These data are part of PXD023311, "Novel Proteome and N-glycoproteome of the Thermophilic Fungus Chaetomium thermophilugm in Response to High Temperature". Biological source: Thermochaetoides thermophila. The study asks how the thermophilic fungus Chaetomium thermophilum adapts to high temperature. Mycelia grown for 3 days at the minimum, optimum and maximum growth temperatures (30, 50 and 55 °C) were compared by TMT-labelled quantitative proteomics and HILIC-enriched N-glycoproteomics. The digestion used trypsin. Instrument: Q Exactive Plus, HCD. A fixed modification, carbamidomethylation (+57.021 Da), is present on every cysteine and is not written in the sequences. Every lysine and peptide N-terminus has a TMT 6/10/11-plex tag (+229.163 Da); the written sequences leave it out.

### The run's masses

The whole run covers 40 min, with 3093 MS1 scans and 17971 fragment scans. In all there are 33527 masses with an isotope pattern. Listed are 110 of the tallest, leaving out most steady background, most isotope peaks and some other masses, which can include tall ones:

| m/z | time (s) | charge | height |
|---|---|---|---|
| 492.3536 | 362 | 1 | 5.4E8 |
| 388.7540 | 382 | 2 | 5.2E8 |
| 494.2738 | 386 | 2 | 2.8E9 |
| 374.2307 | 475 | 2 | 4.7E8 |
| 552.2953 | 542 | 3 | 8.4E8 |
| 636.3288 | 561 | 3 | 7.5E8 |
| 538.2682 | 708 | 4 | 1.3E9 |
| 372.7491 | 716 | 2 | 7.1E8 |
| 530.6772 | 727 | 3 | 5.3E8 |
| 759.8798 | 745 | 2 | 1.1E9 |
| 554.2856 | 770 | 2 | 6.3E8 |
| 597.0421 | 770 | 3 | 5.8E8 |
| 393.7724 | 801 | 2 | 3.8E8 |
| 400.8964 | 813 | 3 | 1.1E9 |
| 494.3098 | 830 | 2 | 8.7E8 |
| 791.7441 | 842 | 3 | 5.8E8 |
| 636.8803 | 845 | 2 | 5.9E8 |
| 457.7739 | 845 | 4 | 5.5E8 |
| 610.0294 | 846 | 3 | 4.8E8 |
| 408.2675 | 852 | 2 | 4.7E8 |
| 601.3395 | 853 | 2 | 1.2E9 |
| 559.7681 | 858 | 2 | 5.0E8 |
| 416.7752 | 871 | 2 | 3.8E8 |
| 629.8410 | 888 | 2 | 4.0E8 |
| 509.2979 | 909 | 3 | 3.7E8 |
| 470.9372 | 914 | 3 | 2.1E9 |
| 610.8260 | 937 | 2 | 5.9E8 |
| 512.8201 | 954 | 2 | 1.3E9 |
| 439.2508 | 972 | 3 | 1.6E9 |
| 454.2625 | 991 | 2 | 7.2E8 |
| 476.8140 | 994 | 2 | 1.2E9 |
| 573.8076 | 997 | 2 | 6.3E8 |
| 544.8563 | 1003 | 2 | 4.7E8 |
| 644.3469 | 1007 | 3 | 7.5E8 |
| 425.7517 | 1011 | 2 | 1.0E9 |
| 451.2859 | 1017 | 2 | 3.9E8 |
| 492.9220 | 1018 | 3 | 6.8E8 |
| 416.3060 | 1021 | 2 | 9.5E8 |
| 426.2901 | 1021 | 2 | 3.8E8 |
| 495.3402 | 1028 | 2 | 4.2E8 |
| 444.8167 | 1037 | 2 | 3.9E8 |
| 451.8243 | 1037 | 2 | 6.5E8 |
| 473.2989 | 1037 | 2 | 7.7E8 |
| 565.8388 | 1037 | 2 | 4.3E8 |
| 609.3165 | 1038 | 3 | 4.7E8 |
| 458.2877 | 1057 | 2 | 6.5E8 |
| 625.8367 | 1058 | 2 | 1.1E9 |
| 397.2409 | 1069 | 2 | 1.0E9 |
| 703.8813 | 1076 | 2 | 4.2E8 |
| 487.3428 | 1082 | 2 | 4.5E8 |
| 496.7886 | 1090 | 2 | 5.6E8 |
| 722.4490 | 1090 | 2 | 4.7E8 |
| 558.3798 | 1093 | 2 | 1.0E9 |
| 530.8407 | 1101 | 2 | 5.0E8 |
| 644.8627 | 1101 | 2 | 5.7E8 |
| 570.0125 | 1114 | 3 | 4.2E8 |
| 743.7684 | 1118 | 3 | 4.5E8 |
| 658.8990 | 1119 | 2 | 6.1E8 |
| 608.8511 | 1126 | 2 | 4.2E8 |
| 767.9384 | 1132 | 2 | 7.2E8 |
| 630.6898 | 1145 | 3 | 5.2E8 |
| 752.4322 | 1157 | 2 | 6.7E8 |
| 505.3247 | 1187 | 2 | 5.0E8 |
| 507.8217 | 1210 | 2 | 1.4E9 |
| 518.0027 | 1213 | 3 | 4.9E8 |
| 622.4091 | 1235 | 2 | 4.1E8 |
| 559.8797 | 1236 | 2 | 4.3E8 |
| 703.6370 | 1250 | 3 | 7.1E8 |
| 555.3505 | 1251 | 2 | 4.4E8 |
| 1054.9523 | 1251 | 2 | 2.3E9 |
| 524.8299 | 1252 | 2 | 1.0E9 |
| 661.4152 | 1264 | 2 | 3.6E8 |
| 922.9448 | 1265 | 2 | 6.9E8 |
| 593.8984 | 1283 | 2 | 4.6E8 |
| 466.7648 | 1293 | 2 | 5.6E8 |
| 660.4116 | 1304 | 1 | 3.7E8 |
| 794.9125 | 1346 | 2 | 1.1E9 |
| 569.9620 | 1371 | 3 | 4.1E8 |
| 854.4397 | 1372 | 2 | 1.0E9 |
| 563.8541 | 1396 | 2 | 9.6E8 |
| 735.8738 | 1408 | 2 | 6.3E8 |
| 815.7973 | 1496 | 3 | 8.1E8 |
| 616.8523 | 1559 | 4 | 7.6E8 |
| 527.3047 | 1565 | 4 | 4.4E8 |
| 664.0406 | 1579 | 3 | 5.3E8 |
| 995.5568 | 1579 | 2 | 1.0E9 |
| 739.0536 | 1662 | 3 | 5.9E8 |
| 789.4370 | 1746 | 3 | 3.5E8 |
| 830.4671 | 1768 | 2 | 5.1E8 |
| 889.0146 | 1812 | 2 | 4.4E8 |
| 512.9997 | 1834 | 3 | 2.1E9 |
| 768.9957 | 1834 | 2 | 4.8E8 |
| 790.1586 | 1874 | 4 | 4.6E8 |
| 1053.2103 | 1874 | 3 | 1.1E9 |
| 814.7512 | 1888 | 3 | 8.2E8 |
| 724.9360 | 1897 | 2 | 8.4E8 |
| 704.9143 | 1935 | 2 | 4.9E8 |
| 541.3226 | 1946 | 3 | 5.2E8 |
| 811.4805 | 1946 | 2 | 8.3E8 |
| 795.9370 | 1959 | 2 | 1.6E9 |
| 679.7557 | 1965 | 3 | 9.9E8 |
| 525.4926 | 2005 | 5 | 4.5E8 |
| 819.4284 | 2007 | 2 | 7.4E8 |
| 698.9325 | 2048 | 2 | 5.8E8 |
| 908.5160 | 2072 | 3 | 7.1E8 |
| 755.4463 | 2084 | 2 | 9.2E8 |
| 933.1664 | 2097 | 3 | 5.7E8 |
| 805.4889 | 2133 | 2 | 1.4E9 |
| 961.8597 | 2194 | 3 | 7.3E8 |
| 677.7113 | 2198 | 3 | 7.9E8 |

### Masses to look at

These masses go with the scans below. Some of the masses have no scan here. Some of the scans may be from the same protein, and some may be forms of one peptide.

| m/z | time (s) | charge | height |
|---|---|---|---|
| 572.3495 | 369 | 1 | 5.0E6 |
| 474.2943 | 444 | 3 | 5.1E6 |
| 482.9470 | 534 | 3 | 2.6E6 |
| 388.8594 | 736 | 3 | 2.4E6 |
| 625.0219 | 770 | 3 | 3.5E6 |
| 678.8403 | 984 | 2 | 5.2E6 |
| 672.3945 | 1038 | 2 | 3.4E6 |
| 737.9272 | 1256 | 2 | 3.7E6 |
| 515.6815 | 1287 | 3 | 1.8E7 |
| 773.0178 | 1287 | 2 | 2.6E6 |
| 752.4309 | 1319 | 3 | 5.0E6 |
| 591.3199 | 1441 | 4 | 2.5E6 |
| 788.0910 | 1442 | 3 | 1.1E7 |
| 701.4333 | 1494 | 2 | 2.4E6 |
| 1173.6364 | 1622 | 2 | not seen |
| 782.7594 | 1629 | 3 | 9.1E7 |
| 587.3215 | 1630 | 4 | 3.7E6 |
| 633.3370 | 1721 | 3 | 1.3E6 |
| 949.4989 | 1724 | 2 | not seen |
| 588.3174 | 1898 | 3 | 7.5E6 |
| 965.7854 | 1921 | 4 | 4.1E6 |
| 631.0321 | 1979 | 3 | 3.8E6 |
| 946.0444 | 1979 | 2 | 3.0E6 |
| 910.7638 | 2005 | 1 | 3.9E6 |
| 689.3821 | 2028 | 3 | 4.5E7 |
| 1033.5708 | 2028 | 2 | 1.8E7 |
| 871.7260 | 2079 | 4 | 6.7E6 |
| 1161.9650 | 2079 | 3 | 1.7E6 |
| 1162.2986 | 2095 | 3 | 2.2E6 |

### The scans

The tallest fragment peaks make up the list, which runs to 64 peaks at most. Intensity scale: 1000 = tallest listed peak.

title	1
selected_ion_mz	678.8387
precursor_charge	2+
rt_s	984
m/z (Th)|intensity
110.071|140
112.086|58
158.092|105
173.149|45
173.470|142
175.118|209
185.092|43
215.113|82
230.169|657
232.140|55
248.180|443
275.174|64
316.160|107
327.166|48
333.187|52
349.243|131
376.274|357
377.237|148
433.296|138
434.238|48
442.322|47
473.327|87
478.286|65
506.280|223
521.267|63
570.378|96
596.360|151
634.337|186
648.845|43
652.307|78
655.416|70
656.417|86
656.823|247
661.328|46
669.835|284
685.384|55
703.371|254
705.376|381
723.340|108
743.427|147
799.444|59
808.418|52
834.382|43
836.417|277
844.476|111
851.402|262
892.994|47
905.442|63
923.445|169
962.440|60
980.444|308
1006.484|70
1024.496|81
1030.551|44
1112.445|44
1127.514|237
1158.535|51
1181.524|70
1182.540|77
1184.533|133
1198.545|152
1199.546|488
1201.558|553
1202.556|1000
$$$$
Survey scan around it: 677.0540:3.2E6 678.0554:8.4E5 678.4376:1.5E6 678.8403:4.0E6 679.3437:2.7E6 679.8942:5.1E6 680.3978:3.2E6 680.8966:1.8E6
Assignments: 112.09: immonium R-NH3, 158.09: y1-NH3+, 175.12: y1+, 215.11: y2-NH3+, 230.17: cleaved tag, 232.14: y2+, 316.16: y3-NH3+, 333.19: y3+, 349.24: a1+, 377.24: b1+, 434.24: y4+, 478.29: a2+, 506.28: b2+, 521.27: y5+, 634.34: b3+, 652.31: y6+, 669.84: parent-H2O++, 705.38: b4+, 723.34: y7+, 808.42: a5+, 834.38: y8-NH3+, 836.42: b5+, 851.40: y8+, 905.44: b6-H2O+, 923.45: b6+, 962.44: y9-H2O+, 980.44: y9+, 1006.48: b7-H2O+, 1024.50: b7+
Assignment: FEQAMSTTGR (high, 99%)
From: 2'-phosphotransferase (CTHT_0025470, G0S5Z5, Chaetomium thermophilum)

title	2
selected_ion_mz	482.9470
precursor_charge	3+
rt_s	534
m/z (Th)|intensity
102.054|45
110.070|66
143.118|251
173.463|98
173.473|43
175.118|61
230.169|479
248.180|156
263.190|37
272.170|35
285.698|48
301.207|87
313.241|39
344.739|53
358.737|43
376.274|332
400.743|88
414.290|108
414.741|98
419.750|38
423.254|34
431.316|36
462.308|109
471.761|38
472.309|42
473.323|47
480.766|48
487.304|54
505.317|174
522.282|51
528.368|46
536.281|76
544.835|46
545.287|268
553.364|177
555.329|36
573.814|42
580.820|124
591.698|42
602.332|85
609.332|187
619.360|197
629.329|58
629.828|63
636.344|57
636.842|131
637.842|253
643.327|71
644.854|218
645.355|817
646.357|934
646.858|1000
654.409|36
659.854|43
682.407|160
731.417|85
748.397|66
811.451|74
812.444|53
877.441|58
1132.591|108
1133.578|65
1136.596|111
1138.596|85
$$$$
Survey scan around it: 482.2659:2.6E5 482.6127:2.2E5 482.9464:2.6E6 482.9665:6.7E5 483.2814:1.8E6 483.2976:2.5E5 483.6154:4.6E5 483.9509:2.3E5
Assignments: 102.05: immonium E, 230.17: cleaved tag, 285.70: b3++, 301.21: b1+, 376.27: y1+, 414.29: b2+, 414.74: b5++, 471.76: b6++, 487.30: y2-H2O+, 505.32: y2+, 536.28: b7++, 553.36: b3-NH3+, 573.81: y7++, 602.33: y3-NH3+, 619.36: y3+, 682.41: b4-NH3+, 748.40: y4+, 811.45: b5-NH3+, 877.44: y5+
Assignment: ALREENEK (high, 99%)
From: Uncharacterized protein (CTHT_0060120, G0SEY3, Chaetomium thermophilum)

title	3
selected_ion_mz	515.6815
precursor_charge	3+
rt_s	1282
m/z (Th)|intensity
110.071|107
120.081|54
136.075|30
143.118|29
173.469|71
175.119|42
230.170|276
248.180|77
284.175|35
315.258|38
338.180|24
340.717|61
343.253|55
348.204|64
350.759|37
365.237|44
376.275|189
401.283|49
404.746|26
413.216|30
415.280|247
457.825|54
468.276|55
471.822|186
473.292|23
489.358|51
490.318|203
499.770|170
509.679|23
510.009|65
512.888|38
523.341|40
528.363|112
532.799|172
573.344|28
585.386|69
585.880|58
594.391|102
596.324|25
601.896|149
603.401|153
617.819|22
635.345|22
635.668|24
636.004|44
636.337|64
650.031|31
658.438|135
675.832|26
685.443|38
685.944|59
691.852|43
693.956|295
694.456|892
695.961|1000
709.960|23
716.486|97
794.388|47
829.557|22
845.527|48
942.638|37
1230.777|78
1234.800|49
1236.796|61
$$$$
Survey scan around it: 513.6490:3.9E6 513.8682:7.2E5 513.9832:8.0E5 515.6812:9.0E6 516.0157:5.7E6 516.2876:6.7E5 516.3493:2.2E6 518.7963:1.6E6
Assignments: 230.17: cleaved tag, 315.26: a1+, 343.25: b1+, 350.76: b2++, 376.28: y1+, 415.28: b3++, 471.82: b4++, 473.29: y2-NH3+, 490.32: y2+, 509.68: parent-H2O+++, 510.01: parent-NH3+++, 528.36: b5++, 585.39: b6++, 601.90: y6++, 603.40: y3+, 716.49: y4+, 829.56: b3+, 845.53: y5+, 942.64: b4+
Assignment: IKELINK (high, 99%)
From: Coenzyme A synthetase-like protein (CTHT_0063670, G0SEG5, Chaetomium thermophilum)

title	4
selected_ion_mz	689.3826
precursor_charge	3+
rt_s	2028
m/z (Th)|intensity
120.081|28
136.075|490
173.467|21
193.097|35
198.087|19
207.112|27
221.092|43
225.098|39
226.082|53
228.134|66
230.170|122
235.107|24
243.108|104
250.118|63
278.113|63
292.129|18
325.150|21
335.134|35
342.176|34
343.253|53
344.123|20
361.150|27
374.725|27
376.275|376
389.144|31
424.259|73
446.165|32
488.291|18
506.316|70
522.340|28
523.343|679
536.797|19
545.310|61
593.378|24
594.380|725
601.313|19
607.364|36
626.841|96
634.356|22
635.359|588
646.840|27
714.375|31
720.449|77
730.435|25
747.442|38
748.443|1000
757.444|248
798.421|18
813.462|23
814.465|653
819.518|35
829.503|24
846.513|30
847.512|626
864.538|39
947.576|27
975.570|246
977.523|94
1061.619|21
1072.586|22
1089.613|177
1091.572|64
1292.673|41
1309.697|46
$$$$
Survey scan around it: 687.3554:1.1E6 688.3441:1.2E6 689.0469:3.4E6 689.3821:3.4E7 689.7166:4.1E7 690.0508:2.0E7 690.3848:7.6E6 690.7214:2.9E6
Assignments: 120.08: immonium F, 136.08: immonium Y, 193.10: int(YG-CO), 207.11: int(YA-CO), 221.09: int(YG), 228.13: int(VQ), 230.17: cleaved tag, 235.11: int(YA), 243.11: int(QN), 250.12: int(NY-CO), 278.11: int(NY), 292.13: int(GYA), 335.13: int(NYG), 342.18: int(VQN), 343.25: b1+, 376.28: y1+, 506.32: b2+, 523.34: y2+, 594.38: y3+, 607.36: a3+, 635.36: b3+, 720.45: a4+, 730.44: b4-H2O+, 748.44: b4+, 757.44: y4+, 814.47: y5+, 819.52: a5+, 829.50: b5-H2O+, 847.51: b5+, 947.58: a6+, 975.57: b6+, 977.52: y6+, 1061.62: a7+, 1072.59: b7-NH3+, 1089.61: b7+, 1091.57: y7+, 1292.67: b9-NH3+, 1309.70: b9+
Assignment: LYEIVQNYGYAFK (high, 99%)
From: Cyanate hydratase (cyn1, G0SGF2, Chaetomium thermophilum)

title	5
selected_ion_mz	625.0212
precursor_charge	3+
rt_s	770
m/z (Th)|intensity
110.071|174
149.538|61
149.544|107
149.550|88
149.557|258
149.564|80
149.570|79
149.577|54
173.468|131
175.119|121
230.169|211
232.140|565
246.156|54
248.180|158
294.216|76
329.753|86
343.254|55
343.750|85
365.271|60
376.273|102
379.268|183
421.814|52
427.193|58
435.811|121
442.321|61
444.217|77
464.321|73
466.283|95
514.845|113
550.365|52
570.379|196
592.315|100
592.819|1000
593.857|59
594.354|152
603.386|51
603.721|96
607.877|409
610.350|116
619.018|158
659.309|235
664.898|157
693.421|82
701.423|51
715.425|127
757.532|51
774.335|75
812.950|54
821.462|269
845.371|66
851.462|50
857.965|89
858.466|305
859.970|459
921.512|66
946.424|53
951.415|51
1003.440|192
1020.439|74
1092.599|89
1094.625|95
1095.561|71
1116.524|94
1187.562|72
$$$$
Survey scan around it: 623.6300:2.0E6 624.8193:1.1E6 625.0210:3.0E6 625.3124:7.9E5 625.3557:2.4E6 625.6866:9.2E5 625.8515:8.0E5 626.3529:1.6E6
Assignments: 175.12: y1+, 230.17: cleaved tag, 232.14: y2+, 294.22: b1++, 343.75: b2++, 379.27: b3++, 427.19: y4-NH3+, 435.81: b4++, 444.22: y4+, 464.32: b5++, 514.85: b6++, 550.37: b7++, 607.88: b8++, 619.02: parent-H2O+++, 659.31: y6+, 664.90: b9++, 715.43: b10++, 757.53: b3+, 774.34: y7+, 812.95: b12-NH3++, 821.46: b12++, 845.37: y8+, 946.42: y9+, 1003.44: y10+, 1116.52: y11+, 1187.56: y12+
Assignment: KVALGTADNTPDGR (high, 99%)
From: Putative pre-mRNA splicing factor (CTHT_0011550, G0S0X2, Chaetomium thermophilum)

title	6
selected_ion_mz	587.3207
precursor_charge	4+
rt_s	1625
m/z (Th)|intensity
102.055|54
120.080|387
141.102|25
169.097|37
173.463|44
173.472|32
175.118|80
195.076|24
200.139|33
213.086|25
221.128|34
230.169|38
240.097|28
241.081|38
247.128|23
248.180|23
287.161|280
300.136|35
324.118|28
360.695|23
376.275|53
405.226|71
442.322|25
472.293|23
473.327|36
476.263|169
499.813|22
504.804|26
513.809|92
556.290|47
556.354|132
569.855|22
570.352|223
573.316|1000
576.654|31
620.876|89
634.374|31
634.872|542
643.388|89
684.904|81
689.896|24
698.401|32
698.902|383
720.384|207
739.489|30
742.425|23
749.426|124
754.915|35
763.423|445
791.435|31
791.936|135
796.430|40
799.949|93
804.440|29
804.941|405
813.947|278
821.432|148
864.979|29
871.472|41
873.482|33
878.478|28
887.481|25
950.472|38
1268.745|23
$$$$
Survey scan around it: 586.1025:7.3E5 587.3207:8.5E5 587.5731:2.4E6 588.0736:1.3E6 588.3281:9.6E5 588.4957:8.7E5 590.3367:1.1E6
Assignments: 102.06: immonium E, 120.08: immonium F, 141.10: int(PA-CO), 169.10: int(PA), 175.12: y1+, 230.17: cleaved tag, 287.16: y5++, 300.14: int(PAM), 360.70: y6++, 405.23: y3+, 472.29: b2+, 476.26: y4+, 504.80: b7-H2O++, 513.81: b7++, 556.29: y5-NH3+, 570.35: b8++, 573.32: y5+, 634.87: b9++, 689.90: b10-H2O++, 698.90: b10++, 720.38: y6+, 754.92: b11-NH3++, 763.42: b11++, 804.94: b12-H2O++, 813.95: b12++, 821.43: y7+, 878.48: b13-H2O++, 887.48: b13++, 950.47: y8+, 1268.75: b9+
Assignment: IELRPTSIEQETFPAMVR (high, 99%)
From: Mannose-1-phosphate guanyltransferase (CTHT_0042260, G0SAH0, Chaetomium thermophilum)

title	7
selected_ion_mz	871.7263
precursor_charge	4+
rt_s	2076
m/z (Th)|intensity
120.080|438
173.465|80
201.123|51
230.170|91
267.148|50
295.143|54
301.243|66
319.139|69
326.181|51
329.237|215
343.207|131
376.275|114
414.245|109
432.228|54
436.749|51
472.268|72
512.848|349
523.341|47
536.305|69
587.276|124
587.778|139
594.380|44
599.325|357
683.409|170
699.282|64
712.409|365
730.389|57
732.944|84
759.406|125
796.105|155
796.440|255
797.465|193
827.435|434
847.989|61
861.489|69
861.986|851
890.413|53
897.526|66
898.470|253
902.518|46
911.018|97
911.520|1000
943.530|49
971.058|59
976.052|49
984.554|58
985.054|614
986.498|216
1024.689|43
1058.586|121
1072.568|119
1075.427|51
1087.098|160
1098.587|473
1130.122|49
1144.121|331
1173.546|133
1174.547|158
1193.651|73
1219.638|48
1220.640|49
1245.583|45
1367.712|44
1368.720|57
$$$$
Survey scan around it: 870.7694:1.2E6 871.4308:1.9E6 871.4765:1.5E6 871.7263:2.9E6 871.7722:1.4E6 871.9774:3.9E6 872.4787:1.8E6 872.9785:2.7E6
Assignments: 120.08: immonium F, 201.12: int(LS), 230.17: cleaved tag, 267.15: int(FF-CO), 295.14: int(FF), 301.24: a1+, 319.14: int(FGN), 326.18: y3-NH3+, 329.24: b1+, 343.21: y3+, 414.25: y4+, 512.85: b5++, 599.33: y6+, 683.41: b8++, 699.28: int(PEDVEE), 712.41: y7+, 732.94: b9++, 797.47: b10++, 827.44: y8+, 861.99: b11++, 898.47: y9+, 902.52: b12-H2O++, 911.52: b12++, 976.05: b13-H2O++, 985.05: b13++, 1024.69: b5+, 1058.59: b14++, 1087.10: b15++, 1098.59: y11+, 1144.12: b16++, 1193.65: b17++, 1368.72: y14+
Assignment: VPQIKPEDVEEVFFGNVLSAN(deam)LGQAPAR (high, 99%)
From: acetyl-CoA C-acetyltransferase (CTHT_0054890, G0SBV1, Chaetomium thermophilum)

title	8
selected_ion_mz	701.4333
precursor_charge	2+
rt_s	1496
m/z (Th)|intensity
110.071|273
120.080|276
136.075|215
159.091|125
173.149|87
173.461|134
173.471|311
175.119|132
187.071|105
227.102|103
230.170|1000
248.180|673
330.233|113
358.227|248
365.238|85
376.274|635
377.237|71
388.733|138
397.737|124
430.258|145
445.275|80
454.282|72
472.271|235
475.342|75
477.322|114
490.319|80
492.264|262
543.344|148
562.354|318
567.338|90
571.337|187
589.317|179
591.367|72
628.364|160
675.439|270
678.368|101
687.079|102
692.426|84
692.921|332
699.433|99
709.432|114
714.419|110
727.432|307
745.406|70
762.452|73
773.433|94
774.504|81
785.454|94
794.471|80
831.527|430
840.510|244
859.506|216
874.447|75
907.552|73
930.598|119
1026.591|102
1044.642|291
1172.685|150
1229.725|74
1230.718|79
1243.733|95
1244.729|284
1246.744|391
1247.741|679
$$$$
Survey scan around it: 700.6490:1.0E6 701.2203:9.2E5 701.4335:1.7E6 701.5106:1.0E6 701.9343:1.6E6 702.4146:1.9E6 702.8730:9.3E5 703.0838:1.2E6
Assignments: 159.09: immonium W, 230.17: cleaved tag, 330.23: a1+, 358.23: b1+, 376.27: y1+, 472.27: b2+, 543.34: a3+, 562.35: y2+, 571.34: b3+, 628.36: b4+, 675.44: y3+, 692.43: parent-H2O++, 692.92: parent-NH3++, 699.43: a5+, 727.43: b5+, 774.50: y4+, 831.53: y5+, 840.51: b6+, 930.60: y6+, 1026.59: b7+, 1044.64: y7+
Assignment: QNVGVLWK (high, 99%)
From: 2'-phosphotransferase (CTHT_0025470, G0S5Z5, Chaetomium thermophilum)

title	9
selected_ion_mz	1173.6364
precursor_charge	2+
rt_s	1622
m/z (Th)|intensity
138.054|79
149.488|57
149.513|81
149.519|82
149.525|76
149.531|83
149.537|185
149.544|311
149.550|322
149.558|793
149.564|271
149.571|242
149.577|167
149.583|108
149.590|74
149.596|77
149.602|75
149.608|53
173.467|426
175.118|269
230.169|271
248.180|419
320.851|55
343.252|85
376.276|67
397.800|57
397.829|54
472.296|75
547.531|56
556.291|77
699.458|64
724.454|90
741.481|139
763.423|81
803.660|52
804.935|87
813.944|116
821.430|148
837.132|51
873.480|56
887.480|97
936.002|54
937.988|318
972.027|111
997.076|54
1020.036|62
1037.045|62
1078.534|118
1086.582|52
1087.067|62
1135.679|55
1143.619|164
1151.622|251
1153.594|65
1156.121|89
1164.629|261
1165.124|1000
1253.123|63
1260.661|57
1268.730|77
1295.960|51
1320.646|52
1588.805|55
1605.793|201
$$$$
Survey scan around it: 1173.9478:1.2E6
Same neutral mass as scan 6, in a different charge state and at about the same time. The peaks in common include scan 6's b2+, b9+, b11++, b12++, b13++, y1+ and y7+.
Assignments: 175.12: y1+, 230.17: cleaved tag, 343.25: b1+, 472.30: b2+, 556.29: y5-NH3+, 724.45: b4-NH3+, 741.48: b4+, 763.42: b11++, 804.94: b12-H2O++, 813.94: b12++, 821.43: y7+, 887.48: b13++, 936.00: b14++, 937.99: y16++, 1037.05: b16++, 1078.53: y9+, 1086.58: b17++, 1164.63: parent-H2O++, 1165.12: parent-NH3++, 1268.73: b9+, 1320.65: y11+, 1605.79: y14+
Assignment: IELRPTSIEQETFPAMVR (high, 99%)
From: Mannose-1-phosphate guanyltransferase (CTHT_0042260, G0SAH0, Chaetomium thermophilum)

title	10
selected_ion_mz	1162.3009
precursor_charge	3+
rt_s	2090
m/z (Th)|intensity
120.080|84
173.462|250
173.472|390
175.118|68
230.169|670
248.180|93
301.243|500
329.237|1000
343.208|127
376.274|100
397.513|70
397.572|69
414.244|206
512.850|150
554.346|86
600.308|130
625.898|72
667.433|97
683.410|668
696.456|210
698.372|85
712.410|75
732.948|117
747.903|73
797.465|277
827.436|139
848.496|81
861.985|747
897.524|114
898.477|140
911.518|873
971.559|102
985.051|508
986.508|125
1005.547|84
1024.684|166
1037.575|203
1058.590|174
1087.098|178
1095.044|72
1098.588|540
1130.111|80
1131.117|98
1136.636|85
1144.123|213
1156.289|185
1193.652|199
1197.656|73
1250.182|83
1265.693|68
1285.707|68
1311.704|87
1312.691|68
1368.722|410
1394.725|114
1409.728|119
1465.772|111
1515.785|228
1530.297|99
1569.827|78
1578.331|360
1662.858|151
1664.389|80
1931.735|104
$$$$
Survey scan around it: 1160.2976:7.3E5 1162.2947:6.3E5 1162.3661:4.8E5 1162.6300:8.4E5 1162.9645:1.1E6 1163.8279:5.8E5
Assignments: 120.08: immonium F, 175.12: y1+, 230.17: cleaved tag, 301.24: a1+, 329.24: b1+, 343.21: y3+, 414.24: y4+, 512.85: b5++, 554.35: b3+, 600.31: y6+, 625.90: b7++, 667.43: b4+, 683.41: b8++, 696.46: int(PQIK), 732.95: b9++, 797.47: b10++, 827.44: y8+, 861.99: b11++, 898.48: y9+, 911.52: b12++, 985.05: b13++, 1024.68: b5+, 1058.59: b14++, 1087.10: b15++, 1098.59: y11+, 1144.12: b16++, 1156.29: parent-NH3+++, 1193.65: b17++, 1197.66: y12+, 1311.70: y13+, 1368.72: y14+, 1465.77: y25++, 1515.79: y15+, 1569.83: y27-NH3++, 1578.33: y27++, 1662.86: y16+
Assignment: VPQIKPEDVEEVFFGNVLSANLGQ(deam)APAR with an M+1 precursor (low, 60%); alternatively VPQIKPEDVEEVFFGNVLSAN(deam)LGQAPAR with an M+1 precursor (very low, 30%)
From: acetyl-CoA C-acetyltransferase (CTHT_0054890, G0SBV1, Chaetomium thermophilum)

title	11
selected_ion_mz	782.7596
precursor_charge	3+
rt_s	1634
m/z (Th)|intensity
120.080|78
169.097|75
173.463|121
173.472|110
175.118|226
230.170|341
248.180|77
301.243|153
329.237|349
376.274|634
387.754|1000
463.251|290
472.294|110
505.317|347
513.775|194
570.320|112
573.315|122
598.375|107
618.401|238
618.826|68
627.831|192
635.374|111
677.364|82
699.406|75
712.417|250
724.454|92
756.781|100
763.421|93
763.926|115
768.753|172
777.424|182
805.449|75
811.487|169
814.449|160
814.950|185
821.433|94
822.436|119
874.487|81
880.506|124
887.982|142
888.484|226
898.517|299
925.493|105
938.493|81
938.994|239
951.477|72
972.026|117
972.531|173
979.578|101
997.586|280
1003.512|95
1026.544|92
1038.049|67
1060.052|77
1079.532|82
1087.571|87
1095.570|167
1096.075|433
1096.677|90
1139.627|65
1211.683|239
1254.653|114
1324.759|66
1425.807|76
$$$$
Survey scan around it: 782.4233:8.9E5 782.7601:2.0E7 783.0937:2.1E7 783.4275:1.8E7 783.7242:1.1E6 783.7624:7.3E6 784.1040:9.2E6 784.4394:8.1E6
The same neutral mass as scan 9, at another charge and at about the same time. Shared peaks include that scan's b2+, b11++, y1+ and y7+.
Assignments: 120.08: immonium F, 175.12: y1+, 230.17: cleaved tag, 472.29: b2+, 573.32: y5+, 724.45: b4-NH3+, 763.42: b11++, 763.93: b11++ iso1, 821.43: y7+
Assignment: IELRPTSIEQETFPAMVR (low, 60%)
From: Mannose-1-phosphate guanyltransferase (CTHT_0042260, G0SAH0, Chaetomium thermophilum), if the peptide is right

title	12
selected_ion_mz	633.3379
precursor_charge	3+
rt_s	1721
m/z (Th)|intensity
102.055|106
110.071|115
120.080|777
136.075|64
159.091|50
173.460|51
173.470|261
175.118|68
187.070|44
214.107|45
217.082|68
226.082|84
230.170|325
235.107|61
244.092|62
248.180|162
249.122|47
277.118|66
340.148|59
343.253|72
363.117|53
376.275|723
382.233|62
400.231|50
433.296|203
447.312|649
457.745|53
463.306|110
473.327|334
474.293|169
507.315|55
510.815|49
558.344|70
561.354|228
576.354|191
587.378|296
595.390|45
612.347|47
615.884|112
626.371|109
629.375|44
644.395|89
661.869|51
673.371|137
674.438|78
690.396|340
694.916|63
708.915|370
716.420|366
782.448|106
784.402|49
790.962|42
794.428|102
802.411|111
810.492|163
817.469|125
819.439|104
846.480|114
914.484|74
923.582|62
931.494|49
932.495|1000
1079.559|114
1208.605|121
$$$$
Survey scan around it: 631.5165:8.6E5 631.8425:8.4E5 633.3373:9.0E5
Assignments: 102.06: immonium E, 120.08: immonium F, 217.08: int(TD), 226.08: int(EN-H2O), 230.17: cleaved tag, 244.09: int(EN), 249.12: int(FE-CO), 277.12: int(FE), 343.25: b1+, 376.28: y1+, 447.31: y2+, 474.29: b2+, 558.34: y3-H2O+, 576.35: y3+, 587.38: b3+, 673.37: y4-NH3+, 690.40: y4+, 716.42: b4+, 802.41: y5-NH3+, 817.47: b5+, 819.44: y5+, 914.48: b6-H2O+, 932.50: b6+, 1079.56: b7+, 1208.61: b8+
Assignment: LMLETDFENEAK (high, 99%)
From: ABC1 atypical kinase-like domain-containing protein (CTHT_0012150, G0S130, Chaetomium thermophilum)

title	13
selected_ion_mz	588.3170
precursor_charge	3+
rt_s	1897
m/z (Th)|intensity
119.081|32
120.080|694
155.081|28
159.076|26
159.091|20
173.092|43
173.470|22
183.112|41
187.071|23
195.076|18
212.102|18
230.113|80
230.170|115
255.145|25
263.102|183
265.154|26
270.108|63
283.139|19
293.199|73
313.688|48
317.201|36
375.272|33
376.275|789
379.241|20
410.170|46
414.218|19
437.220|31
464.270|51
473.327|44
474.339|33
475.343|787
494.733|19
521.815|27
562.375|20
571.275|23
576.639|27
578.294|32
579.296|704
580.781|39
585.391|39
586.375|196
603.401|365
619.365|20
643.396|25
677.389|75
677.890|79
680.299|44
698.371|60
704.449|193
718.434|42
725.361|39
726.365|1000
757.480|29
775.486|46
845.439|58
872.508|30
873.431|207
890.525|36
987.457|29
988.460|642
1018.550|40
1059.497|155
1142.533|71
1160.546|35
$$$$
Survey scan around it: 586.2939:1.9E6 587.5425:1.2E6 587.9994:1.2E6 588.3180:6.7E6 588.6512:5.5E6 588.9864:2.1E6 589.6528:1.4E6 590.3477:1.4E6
Assignments: 120.08: immonium F, 155.08: int(AT-H2O), 159.08: int(DA-CO), 173.09: int(AT), 187.07: int(DA), 212.10: int(TQ-H2O), 230.11: int(TQ), 230.17: cleaved tag, 263.10: int(FD), 317.20: b1+, 376.28: y1+, 379.24: y5-H2O++, 410.17: int(FDF), 464.27: b2+, 475.34: y2+, 579.30: b3+, 585.39: y3-H2O+, 586.38: y3-NH3+, 603.40: y3+, 698.37: a4+, 704.45: y4+, 726.37: b4+, 757.48: y5-H2O+, 775.49: y5+, 845.44: a5+, 872.51: y6-H2O+, 873.43: b5+, 988.46: b6+, 1059.50: b7+, 1142.53: b8-H2O+, 1160.55: b8+
Assignment: SFDFFDATQVK (high, 99%)
From: E3 ubiquitin-protein ligase PEP5 (CTHT_0015500, G0S204, Chaetomium thermophilum)

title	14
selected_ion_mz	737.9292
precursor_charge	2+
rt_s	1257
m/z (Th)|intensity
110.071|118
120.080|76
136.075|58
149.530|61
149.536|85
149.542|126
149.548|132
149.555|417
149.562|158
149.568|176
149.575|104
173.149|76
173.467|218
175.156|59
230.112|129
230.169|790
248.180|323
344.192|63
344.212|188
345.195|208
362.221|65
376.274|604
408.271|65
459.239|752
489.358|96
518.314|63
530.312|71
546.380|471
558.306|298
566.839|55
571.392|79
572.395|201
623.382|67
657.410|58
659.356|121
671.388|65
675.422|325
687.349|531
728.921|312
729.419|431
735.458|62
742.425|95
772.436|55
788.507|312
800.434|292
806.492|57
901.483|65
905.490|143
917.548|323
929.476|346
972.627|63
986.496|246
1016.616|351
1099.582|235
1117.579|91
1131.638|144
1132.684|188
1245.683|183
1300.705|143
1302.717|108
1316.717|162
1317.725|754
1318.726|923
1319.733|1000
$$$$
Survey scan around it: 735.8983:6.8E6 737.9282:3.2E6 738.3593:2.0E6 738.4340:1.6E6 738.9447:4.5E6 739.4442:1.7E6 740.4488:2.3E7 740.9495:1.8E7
Assignments: 230.17: cleaved tag, 344.21: b1+, 376.27: y1+, 459.24: b2+, 489.36: y2+, 530.31: a3+, 546.38: y3+, 558.31: b3+, 657.41: y4-H2O+, 659.36: a4+, 675.42: y4+, 687.35: b4+, 728.92: parent-H2O++, 729.42: parent-NH3++, 772.44: a5+, 788.51: y5+, 800.43: b5+, 901.48: a6+, 917.55: y6+, 929.48: b6+, 986.50: b7+, 1016.62: y7+, 1099.58: b8+, 1131.64: y8+
Assignment: NDVEIEGLK (high, 99%)
From: Uncharacterized protein (CTHT_0031770, G0S4V1, Chaetomium thermophilum)

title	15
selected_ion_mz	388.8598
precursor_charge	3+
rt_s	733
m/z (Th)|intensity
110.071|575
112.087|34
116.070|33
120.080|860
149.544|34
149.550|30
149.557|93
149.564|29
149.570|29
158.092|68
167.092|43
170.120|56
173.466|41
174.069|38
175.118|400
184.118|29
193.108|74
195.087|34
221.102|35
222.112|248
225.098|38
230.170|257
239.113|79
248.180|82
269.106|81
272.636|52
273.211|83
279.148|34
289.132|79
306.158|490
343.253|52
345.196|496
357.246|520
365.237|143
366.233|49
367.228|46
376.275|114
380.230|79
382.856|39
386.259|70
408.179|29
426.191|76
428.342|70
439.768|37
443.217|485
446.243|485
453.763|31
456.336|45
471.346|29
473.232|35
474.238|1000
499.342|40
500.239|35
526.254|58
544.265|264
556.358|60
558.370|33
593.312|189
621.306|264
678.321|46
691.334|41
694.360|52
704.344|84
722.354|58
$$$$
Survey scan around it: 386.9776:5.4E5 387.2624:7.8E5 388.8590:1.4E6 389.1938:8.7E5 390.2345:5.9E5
Assignments: 110.07: immonium H, 112.09: immonium R-NH3, 120.08: immonium F, 158.09: y1-NH3+, 175.12: y1+, 221.10: int(TH-H2O), 222.11: y3++, 230.17: cleaved tag, 239.11: int(TH), 269.11: int(HM), 272.64: y4++, 289.13: y2-NH3+, 306.16: y2+, 345.20: b1+, 382.86: parent-H2O+++, 426.19: y3-NH3+, 443.22: y3+, 446.24: a2+, 474.24: b2+, 526.25: y4-H2O+, 544.27: y4+, 593.31: a3+, 621.31: b3+, 691.33: y5+, 694.36: a4+, 704.34: b4-H2O+, 722.35: b4+
Assignment: DEFTHMR (high, 99%)
From: Chitin synthase (CTHT_0062640, G0SE66, Chaetomium thermophilum)

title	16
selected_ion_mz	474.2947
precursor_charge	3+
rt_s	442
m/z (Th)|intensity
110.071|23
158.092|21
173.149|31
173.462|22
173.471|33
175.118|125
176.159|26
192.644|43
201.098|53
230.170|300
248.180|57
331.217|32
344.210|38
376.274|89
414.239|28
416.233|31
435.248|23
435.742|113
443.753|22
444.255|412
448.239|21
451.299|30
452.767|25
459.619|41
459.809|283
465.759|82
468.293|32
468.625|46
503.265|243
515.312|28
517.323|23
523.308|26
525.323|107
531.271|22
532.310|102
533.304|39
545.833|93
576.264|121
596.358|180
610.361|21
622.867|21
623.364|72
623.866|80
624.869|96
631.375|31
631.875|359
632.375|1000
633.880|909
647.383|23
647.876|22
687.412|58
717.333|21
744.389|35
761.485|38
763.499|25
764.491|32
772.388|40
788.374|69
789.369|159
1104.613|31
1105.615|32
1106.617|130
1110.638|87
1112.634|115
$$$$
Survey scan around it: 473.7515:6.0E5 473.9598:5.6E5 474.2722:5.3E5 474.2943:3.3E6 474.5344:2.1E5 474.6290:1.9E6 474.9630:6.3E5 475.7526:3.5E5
Assignments: 230.17: cleaved tag, 331.22: b1+, 376.27: y1+, 451.30: y4-NH3++, 459.81: y4++, 468.29: parent-H2O+++, 468.63: parent-H2O+++ iso1, 503.27: b3+, 517.32: y5++, 523.31: b6++, 545.83: y6++
Assignment: TGDQGKK (fairly high, 90%)
From: Coenzyme A synthetase-like protein (CTHT_0063670, G0SEG5, Chaetomium thermophilum)

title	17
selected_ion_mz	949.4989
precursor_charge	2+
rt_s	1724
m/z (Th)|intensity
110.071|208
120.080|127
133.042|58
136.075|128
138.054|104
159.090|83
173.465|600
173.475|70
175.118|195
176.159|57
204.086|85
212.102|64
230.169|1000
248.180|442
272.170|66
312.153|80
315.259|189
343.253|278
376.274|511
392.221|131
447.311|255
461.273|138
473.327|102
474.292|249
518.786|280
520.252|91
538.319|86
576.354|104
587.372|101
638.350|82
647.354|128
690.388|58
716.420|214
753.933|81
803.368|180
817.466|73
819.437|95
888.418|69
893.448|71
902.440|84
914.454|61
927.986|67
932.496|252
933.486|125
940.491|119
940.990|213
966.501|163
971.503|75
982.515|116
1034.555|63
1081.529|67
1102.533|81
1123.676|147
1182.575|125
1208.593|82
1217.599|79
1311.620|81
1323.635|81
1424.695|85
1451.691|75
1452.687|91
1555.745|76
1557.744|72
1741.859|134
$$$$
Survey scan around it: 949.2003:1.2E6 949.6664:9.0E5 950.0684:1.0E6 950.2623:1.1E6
Same neutral mass as scan 12, at another charge and at about the same time. Shared peaks include that scan's b5+, b6+, b8+, y1+, y2+, y3+, y4+ and y5+.
Assignments: 120.08: immonium F, 230.17: cleaved tag, 315.26: a1+, 343.25: b1+, 376.27: y1+, 447.31: y2+, 474.29: b2+, 576.35: y3+, 587.37: b3+, 690.39: y4+, 716.42: b4+, 817.47: b5+, 819.44: y5+, 932.50: b6+, 940.49: parent-H2O++, 940.99: parent-NH3++, 966.50: y6+, 1081.53: y7+, 1182.58: y8+, 1208.59: b8+, 1311.62: y9+, 1424.70: y10+, 1451.69: b10+, 1452.69: b10+ iso1, 1555.75: y11+
Assignment: LMLETDFENEAK (high, 99%)
From: ABC1 atypical kinase-like domain-containing protein (CTHT_0012150, G0S130, Chaetomium thermophilum)

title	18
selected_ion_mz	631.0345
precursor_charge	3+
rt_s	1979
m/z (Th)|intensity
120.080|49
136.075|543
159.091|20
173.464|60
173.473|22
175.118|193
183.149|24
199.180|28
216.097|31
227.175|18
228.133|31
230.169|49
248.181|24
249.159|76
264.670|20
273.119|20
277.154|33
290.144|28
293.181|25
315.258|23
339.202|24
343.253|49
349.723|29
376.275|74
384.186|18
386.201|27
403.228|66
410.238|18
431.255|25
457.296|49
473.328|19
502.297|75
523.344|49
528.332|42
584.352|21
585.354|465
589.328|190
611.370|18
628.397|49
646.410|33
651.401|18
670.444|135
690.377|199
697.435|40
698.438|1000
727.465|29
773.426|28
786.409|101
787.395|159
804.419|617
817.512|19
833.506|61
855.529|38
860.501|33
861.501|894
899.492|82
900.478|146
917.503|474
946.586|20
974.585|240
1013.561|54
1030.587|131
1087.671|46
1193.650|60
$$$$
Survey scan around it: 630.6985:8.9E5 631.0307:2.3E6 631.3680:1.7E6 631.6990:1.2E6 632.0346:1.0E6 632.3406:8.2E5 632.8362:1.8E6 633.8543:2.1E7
Assignments: 136.08: immonium Y, 175.12: y1+, 199.18: int(IL-CO), 216.10: int(NT), 227.18: int(IL), 228.13: int(LN), 230.17: cleaved tag, 249.16: int(IY-CO), 273.12: y2-NH3+, 277.15: int(IY), 290.14: y2+, 315.26: a1+, 343.25: b1+, 386.20: y3-NH3+, 403.23: y3+, 457.30: b2+, 502.30: y4+, 528.33: b3+, 585.35: b4+, 589.33: y5+, 670.44: a5+, 690.38: y6+, 698.44: b5+, 786.41: y7-H2O+, 787.40: y7-NH3+, 804.42: y7+, 833.51: a6+, 861.50: b6+, 899.49: y8-H2O+, 900.48: y8-NH3+, 917.50: y8+, 946.59: a7+, 974.59: b7+, 1013.56: y9-NH3+, 1030.59: y9+, 1087.67: b8+, 1193.65: y10+
Assignment: INAGIYILNTSVLDR (high, 99%)
From: Mannose-1-phosphate guanyltransferase (CTHT_0042260, G0SAH0, Chaetomium thermophilum)

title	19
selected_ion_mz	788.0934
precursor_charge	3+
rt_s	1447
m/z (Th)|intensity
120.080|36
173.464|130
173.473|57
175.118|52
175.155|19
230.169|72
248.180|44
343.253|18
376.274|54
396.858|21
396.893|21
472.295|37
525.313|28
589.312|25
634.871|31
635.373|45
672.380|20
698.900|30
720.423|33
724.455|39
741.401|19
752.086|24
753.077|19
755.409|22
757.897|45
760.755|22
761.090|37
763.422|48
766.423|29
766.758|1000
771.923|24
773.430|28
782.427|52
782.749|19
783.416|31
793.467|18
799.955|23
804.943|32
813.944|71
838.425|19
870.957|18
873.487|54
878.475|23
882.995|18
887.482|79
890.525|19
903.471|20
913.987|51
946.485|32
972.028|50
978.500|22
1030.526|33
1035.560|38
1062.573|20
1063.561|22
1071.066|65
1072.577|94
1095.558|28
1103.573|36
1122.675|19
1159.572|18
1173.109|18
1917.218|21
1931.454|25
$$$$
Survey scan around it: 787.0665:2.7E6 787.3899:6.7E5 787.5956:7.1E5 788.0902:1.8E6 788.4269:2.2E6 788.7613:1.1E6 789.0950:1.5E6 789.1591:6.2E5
Against scan 9, this peptide measures about 16.00 Da heavier. The peaks in common include scan 9's b1+, b2+, b11++, b12++, b13++ and y1+.
Assignments: 120.08: immonium F, 175.12: y1+, 230.17: cleaved tag, 343.25: b1+, 472.30: b2+, 525.31: y5-CH4SO+, 589.31: y5+, 634.87: b9++, 635.37: b9++ iso1, 672.38: y6-CH4SO+, 698.90: b10++, 724.46: b4-NH3+, 763.42: b11++, 766.76: parent-CH4SO+++, 773.43: y7-CH4SO+, 804.94: b12-H2O++, 813.94: b12++, 878.48: b13-H2O++, 887.48: b13++, 1030.53: y9-CH4SO+, 1122.68: b8-NH3+, 1159.57: y10-CH4SO+
Assignment: IELRPTSIEQETFPAM(ox)VR (fairly high, 90%)
From: Mannose-1-phosphate guanyltransferase (CTHT_0042260, G0SAH0, Chaetomium thermophilum)

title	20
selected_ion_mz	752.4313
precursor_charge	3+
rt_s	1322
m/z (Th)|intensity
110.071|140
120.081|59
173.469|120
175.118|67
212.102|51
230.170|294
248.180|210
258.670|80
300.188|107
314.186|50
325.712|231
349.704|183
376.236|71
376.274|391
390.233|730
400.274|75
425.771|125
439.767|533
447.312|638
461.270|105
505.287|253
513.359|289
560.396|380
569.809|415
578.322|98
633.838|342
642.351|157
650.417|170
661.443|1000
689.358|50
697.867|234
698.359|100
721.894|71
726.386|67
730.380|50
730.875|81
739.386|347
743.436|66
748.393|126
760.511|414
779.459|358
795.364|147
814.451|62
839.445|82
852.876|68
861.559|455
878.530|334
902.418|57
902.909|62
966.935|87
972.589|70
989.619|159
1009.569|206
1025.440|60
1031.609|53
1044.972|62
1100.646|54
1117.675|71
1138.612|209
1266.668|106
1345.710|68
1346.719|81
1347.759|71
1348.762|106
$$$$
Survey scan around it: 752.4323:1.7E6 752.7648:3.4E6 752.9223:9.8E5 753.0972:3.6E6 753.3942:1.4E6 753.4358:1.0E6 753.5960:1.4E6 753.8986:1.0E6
Assignments: 110.07: immonium H, 230.17: cleaved tag, 325.71: b4++, 376.27: y1+, 390.23: b5++, 400.27: b2+, 439.77: b6++, 447.31: y2+, 505.29: b7++, 513.36: b3+, 560.40: y3+, 569.81: b8++, 633.84: b9++, 650.42: b4+, 661.44: y4+, 689.36: b10-NH3++, 697.87: b10++, 739.39: b11-H2O++, 748.39: b11++, 760.51: y5+, 779.46: b5+, 839.45: b13-H2O++, 861.56: y6+, 878.53: b6+, 972.59: y7-NH3+, 989.62: y7+, 1009.57: b7+, 1100.65: y8-NH3+, 1117.68: y8+, 1138.61: b8+, 1266.67: b9+
Assignment: VAIHEVMEQQTVTIAK (high, 99%)
From: DNA replication licensing factor MCM3 (CTHT_0034110, G0S643, Chaetomium thermophilum)

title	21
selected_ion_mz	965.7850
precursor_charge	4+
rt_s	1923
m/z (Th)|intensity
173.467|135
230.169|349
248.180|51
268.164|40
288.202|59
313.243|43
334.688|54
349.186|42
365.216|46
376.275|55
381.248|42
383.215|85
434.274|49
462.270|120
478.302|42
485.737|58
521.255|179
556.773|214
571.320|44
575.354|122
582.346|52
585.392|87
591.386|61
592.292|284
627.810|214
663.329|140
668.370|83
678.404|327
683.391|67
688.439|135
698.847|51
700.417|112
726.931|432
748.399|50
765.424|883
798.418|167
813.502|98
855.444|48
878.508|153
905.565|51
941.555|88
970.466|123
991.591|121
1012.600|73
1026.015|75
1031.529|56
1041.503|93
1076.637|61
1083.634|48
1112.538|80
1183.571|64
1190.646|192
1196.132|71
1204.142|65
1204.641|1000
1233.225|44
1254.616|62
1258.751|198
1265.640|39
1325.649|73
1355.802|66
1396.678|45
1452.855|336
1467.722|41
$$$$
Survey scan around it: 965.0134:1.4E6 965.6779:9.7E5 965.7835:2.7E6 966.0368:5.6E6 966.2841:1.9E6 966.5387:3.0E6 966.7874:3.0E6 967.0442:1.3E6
Assignments: 230.17: cleaved tag, 268.16: int(PGI), 288.20: y2+, 334.69: y6++, 349.19: int(PPPG), 365.22: int(PPGI), 381.25: int(PGII), 383.22: y7++, 462.27: int(PPPGI), 478.30: int(PPGII), 571.32: y5+, 575.35: int(PPPGII), 582.35: b4+, 585.39: int(NLK), 591.39: int(PPGIII), 668.37: y6+, 678.40: y13++, 683.39: b5+, 700.42: int(DNLK), 726.93: y14++, 748.40: y7-NH3+, 765.42: y7+, 798.42: b6+, 855.44: b7+, 878.51: y8+, 905.57: y15++, 970.47: b8+, 991.59: y9+, 1041.50: b9+, 1076.64: y18++, 1112.54: b10+, 1183.57: b11+, 1196.13: b21-NH3++, 1204.64: b21++, 1254.62: b12+, 1258.75: y12+, 1325.65: b13+, 1355.80: y13+, 1396.68: b14+, 1452.86: y14+, 1467.72: b15+
Assignment: PGPTTN(deam)GDAAAAAAAQLDNLKPPPGIIIPPPGEIR (high, 99%)
From: Putative pre-mRNA splicing factor (CTHT_0011550, G0S0X2, Chaetomium thermophilum)

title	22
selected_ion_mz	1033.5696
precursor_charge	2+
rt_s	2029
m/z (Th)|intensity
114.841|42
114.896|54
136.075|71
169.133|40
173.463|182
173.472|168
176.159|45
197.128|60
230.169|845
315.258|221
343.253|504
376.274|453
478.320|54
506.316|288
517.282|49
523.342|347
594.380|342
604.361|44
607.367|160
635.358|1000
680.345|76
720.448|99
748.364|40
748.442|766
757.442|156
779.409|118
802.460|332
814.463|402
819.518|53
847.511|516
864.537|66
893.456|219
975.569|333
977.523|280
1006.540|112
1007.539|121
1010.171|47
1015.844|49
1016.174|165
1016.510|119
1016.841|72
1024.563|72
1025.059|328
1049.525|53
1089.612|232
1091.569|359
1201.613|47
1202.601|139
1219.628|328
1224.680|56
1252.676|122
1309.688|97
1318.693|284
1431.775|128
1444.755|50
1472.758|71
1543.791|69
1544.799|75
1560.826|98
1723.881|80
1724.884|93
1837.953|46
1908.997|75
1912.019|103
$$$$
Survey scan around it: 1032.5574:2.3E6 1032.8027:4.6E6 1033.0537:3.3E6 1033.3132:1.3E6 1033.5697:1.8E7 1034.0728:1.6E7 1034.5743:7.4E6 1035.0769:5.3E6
Same neutral mass as scan 4, at another charge and at about the same time. Shared peaks include that scan's b9+, y1+, y2+, y3+, y4+, y5+, y6+ and y7+.
Assignments: 136.08: immonium Y, 230.17: cleaved tag, 315.26: a1+, 343.25: b1+, 376.27: y1+, 478.32: a2+, 506.32: b2+, 523.34: y2+, 594.38: y3+, 607.37: a3+, 635.36: b3+, 720.45: a4+, 748.44: b4+, 757.44: y4+, 814.46: y5+, 819.52: a5+, 847.51: b5+, 975.57: b6+, 977.52: y6+, 1024.56: parent-H2O++, 1025.06: parent-NH3++, 1089.61: b7+, 1091.57: y7+, 1202.60: y8-NH3+, 1219.63: y8+, 1224.68: a8+, 1252.68: b8+, 1309.69: b9+, 1318.69: y9+, 1431.78: y10+, 1444.76: a10+, 1472.76: b10+, 1543.79: b11+, 1544.80: b11+ iso1, 1560.83: y11+, 1723.88: y12+, 1724.88: y12+ iso1
Assignment: LYEIVQNYGYAFK (high, 99%)
From: Cyanate hydratase (cyn1, G0SGF2, Chaetomium thermophilum)

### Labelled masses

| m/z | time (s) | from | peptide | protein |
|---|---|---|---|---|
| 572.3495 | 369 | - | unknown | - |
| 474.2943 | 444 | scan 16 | TGDQGKK | Coenzyme A synthetase-like protein (G0SEG5) |
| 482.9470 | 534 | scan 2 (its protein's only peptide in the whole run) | ALREENEK | Uncharacterized protein (G0SEY3) (rests on one peptide) |
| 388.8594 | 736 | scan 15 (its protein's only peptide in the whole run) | DEFTHMR | Chitin synthase (G0SE66) (rests on one peptide) |
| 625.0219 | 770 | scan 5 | KVALGTADNTPDGR | Putative pre-mRNA splicing factor (G0S0X2) |
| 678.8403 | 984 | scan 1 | FEQAMSTTGR | 2'-phosphotransferase (G0S5Z5) |
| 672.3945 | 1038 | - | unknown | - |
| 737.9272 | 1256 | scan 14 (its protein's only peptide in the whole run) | NDVEIEGLK | Uncharacterized protein (G0S4V1) (rests on one peptide) |
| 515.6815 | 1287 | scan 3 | IKELINK | Coenzyme A synthetase-like protein (G0SEG5) |
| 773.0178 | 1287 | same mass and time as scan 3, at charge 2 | IKELINK | Coenzyme A synthetase-like protein (G0SEG5) |
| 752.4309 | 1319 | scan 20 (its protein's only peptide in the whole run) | VAIHEVMEQQTVTIAK | DNA replication licensing factor MCM3 (G0S643) (rests on one peptide) |
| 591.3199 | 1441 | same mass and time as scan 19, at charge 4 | IELRPTSIEQETFPAM(ox)VR | Mannose-1-phosphate guanyltransferase (G0SAH0) |
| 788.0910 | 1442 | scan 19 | IELRPTSIEQETFPAM(ox)VR | Mannose-1-phosphate guanyltransferase (G0SAH0) |
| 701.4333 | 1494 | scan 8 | QNVGVLWK | 2'-phosphotransferase (G0S5Z5) |
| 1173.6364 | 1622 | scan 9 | IELRPTSIEQETFPAMVR | Mannose-1-phosphate guanyltransferase (G0SAH0) |
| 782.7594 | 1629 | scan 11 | IELRPTSIEQETFPAMVR (uncertain) | Mannose-1-phosphate guanyltransferase (G0SAH0), if the peptide is right |
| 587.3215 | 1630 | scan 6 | IELRPTSIEQETFPAMVR | Mannose-1-phosphate guanyltransferase (G0SAH0) |
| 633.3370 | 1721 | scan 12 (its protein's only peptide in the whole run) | LMLETDFENEAK | ABC1 atypical kinase-like domain-containing protein (G0S130) (rests on one peptide) |
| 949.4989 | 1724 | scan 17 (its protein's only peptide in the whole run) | LMLETDFENEAK | ABC1 atypical kinase-like domain-containing protein (G0S130) (rests on one peptide) |
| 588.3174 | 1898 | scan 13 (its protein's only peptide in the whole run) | SFDFFDATQVK | E3 ubiquitin-protein ligase PEP5 (G0S204) (rests on one peptide) |
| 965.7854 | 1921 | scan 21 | PGPTTN(deam)GDAAAAAAAQLDNLKPPPGIIIPPPGEIR | Putative pre-mRNA splicing factor (G0S0X2) |
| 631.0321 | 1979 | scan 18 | INAGIYILNTSVLDR | Mannose-1-phosphate guanyltransferase (G0SAH0) |
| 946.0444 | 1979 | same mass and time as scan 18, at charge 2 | INAGIYILNTSVLDR | Mannose-1-phosphate guanyltransferase (G0SAH0) |
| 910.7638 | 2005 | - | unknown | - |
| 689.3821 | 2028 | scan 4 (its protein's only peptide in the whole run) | LYEIVQNYGYAFK | cyn1 (rests on one peptide) |
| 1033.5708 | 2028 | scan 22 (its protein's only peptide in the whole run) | LYEIVQNYGYAFK | cyn1 (rests on one peptide) |
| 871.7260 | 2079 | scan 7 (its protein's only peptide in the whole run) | VPQIKPEDVEEVFFGNVLSAN(deam)LGQAPAR | acetyl-CoA C-acetyltransferase (G0SBV1) (rests on one peptide) |
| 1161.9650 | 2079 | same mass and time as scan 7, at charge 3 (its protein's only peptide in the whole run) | VPQIKPEDVEEVFFGNVLSAN(deam)LGQAPAR | acetyl-CoA C-acetyltransferase (G0SBV1) (rests on one peptide) |
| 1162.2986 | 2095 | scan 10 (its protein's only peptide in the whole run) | VPQIKPEDVEEVFFGNVLSANLGQ(deam)APAR with an M+1 precursor (uncertain) | acetyl-CoA C-acetyltransferase (G0SBV1) (rests on one peptide) |

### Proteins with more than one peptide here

- Scans 1 and 8: 2 peptides of 2'-phosphotransferase (CTHT_0025470, G0S5Z5, Chaetomium thermophilum). These scans cover residues 18-27 and 278-285 of its 322 residues.
- Scans 3 and 16: 2 peptides of Coenzyme A synthetase-like protein (CTHT_0063670, G0SEG5, Chaetomium thermophilum). These scans cover residues 387-393 and 405-411 of its 514 residues.
- Scans 5 and 21: 2 peptides of Putative pre-mRNA splicing factor (CTHT_0011550, G0S0X2, Chaetomium thermophilum). These scans cover residues 2-36 and 498-511 of its 534 residues.
- Scans 6, 9, 18 and 19: 2 peptides of Mannose-1-phosphate guanyltransferase (CTHT_0042260, G0SAH0, Chaetomium thermophilum). These scans cover residues 172-204 of its 364 residues. Scan 11 may belong here too.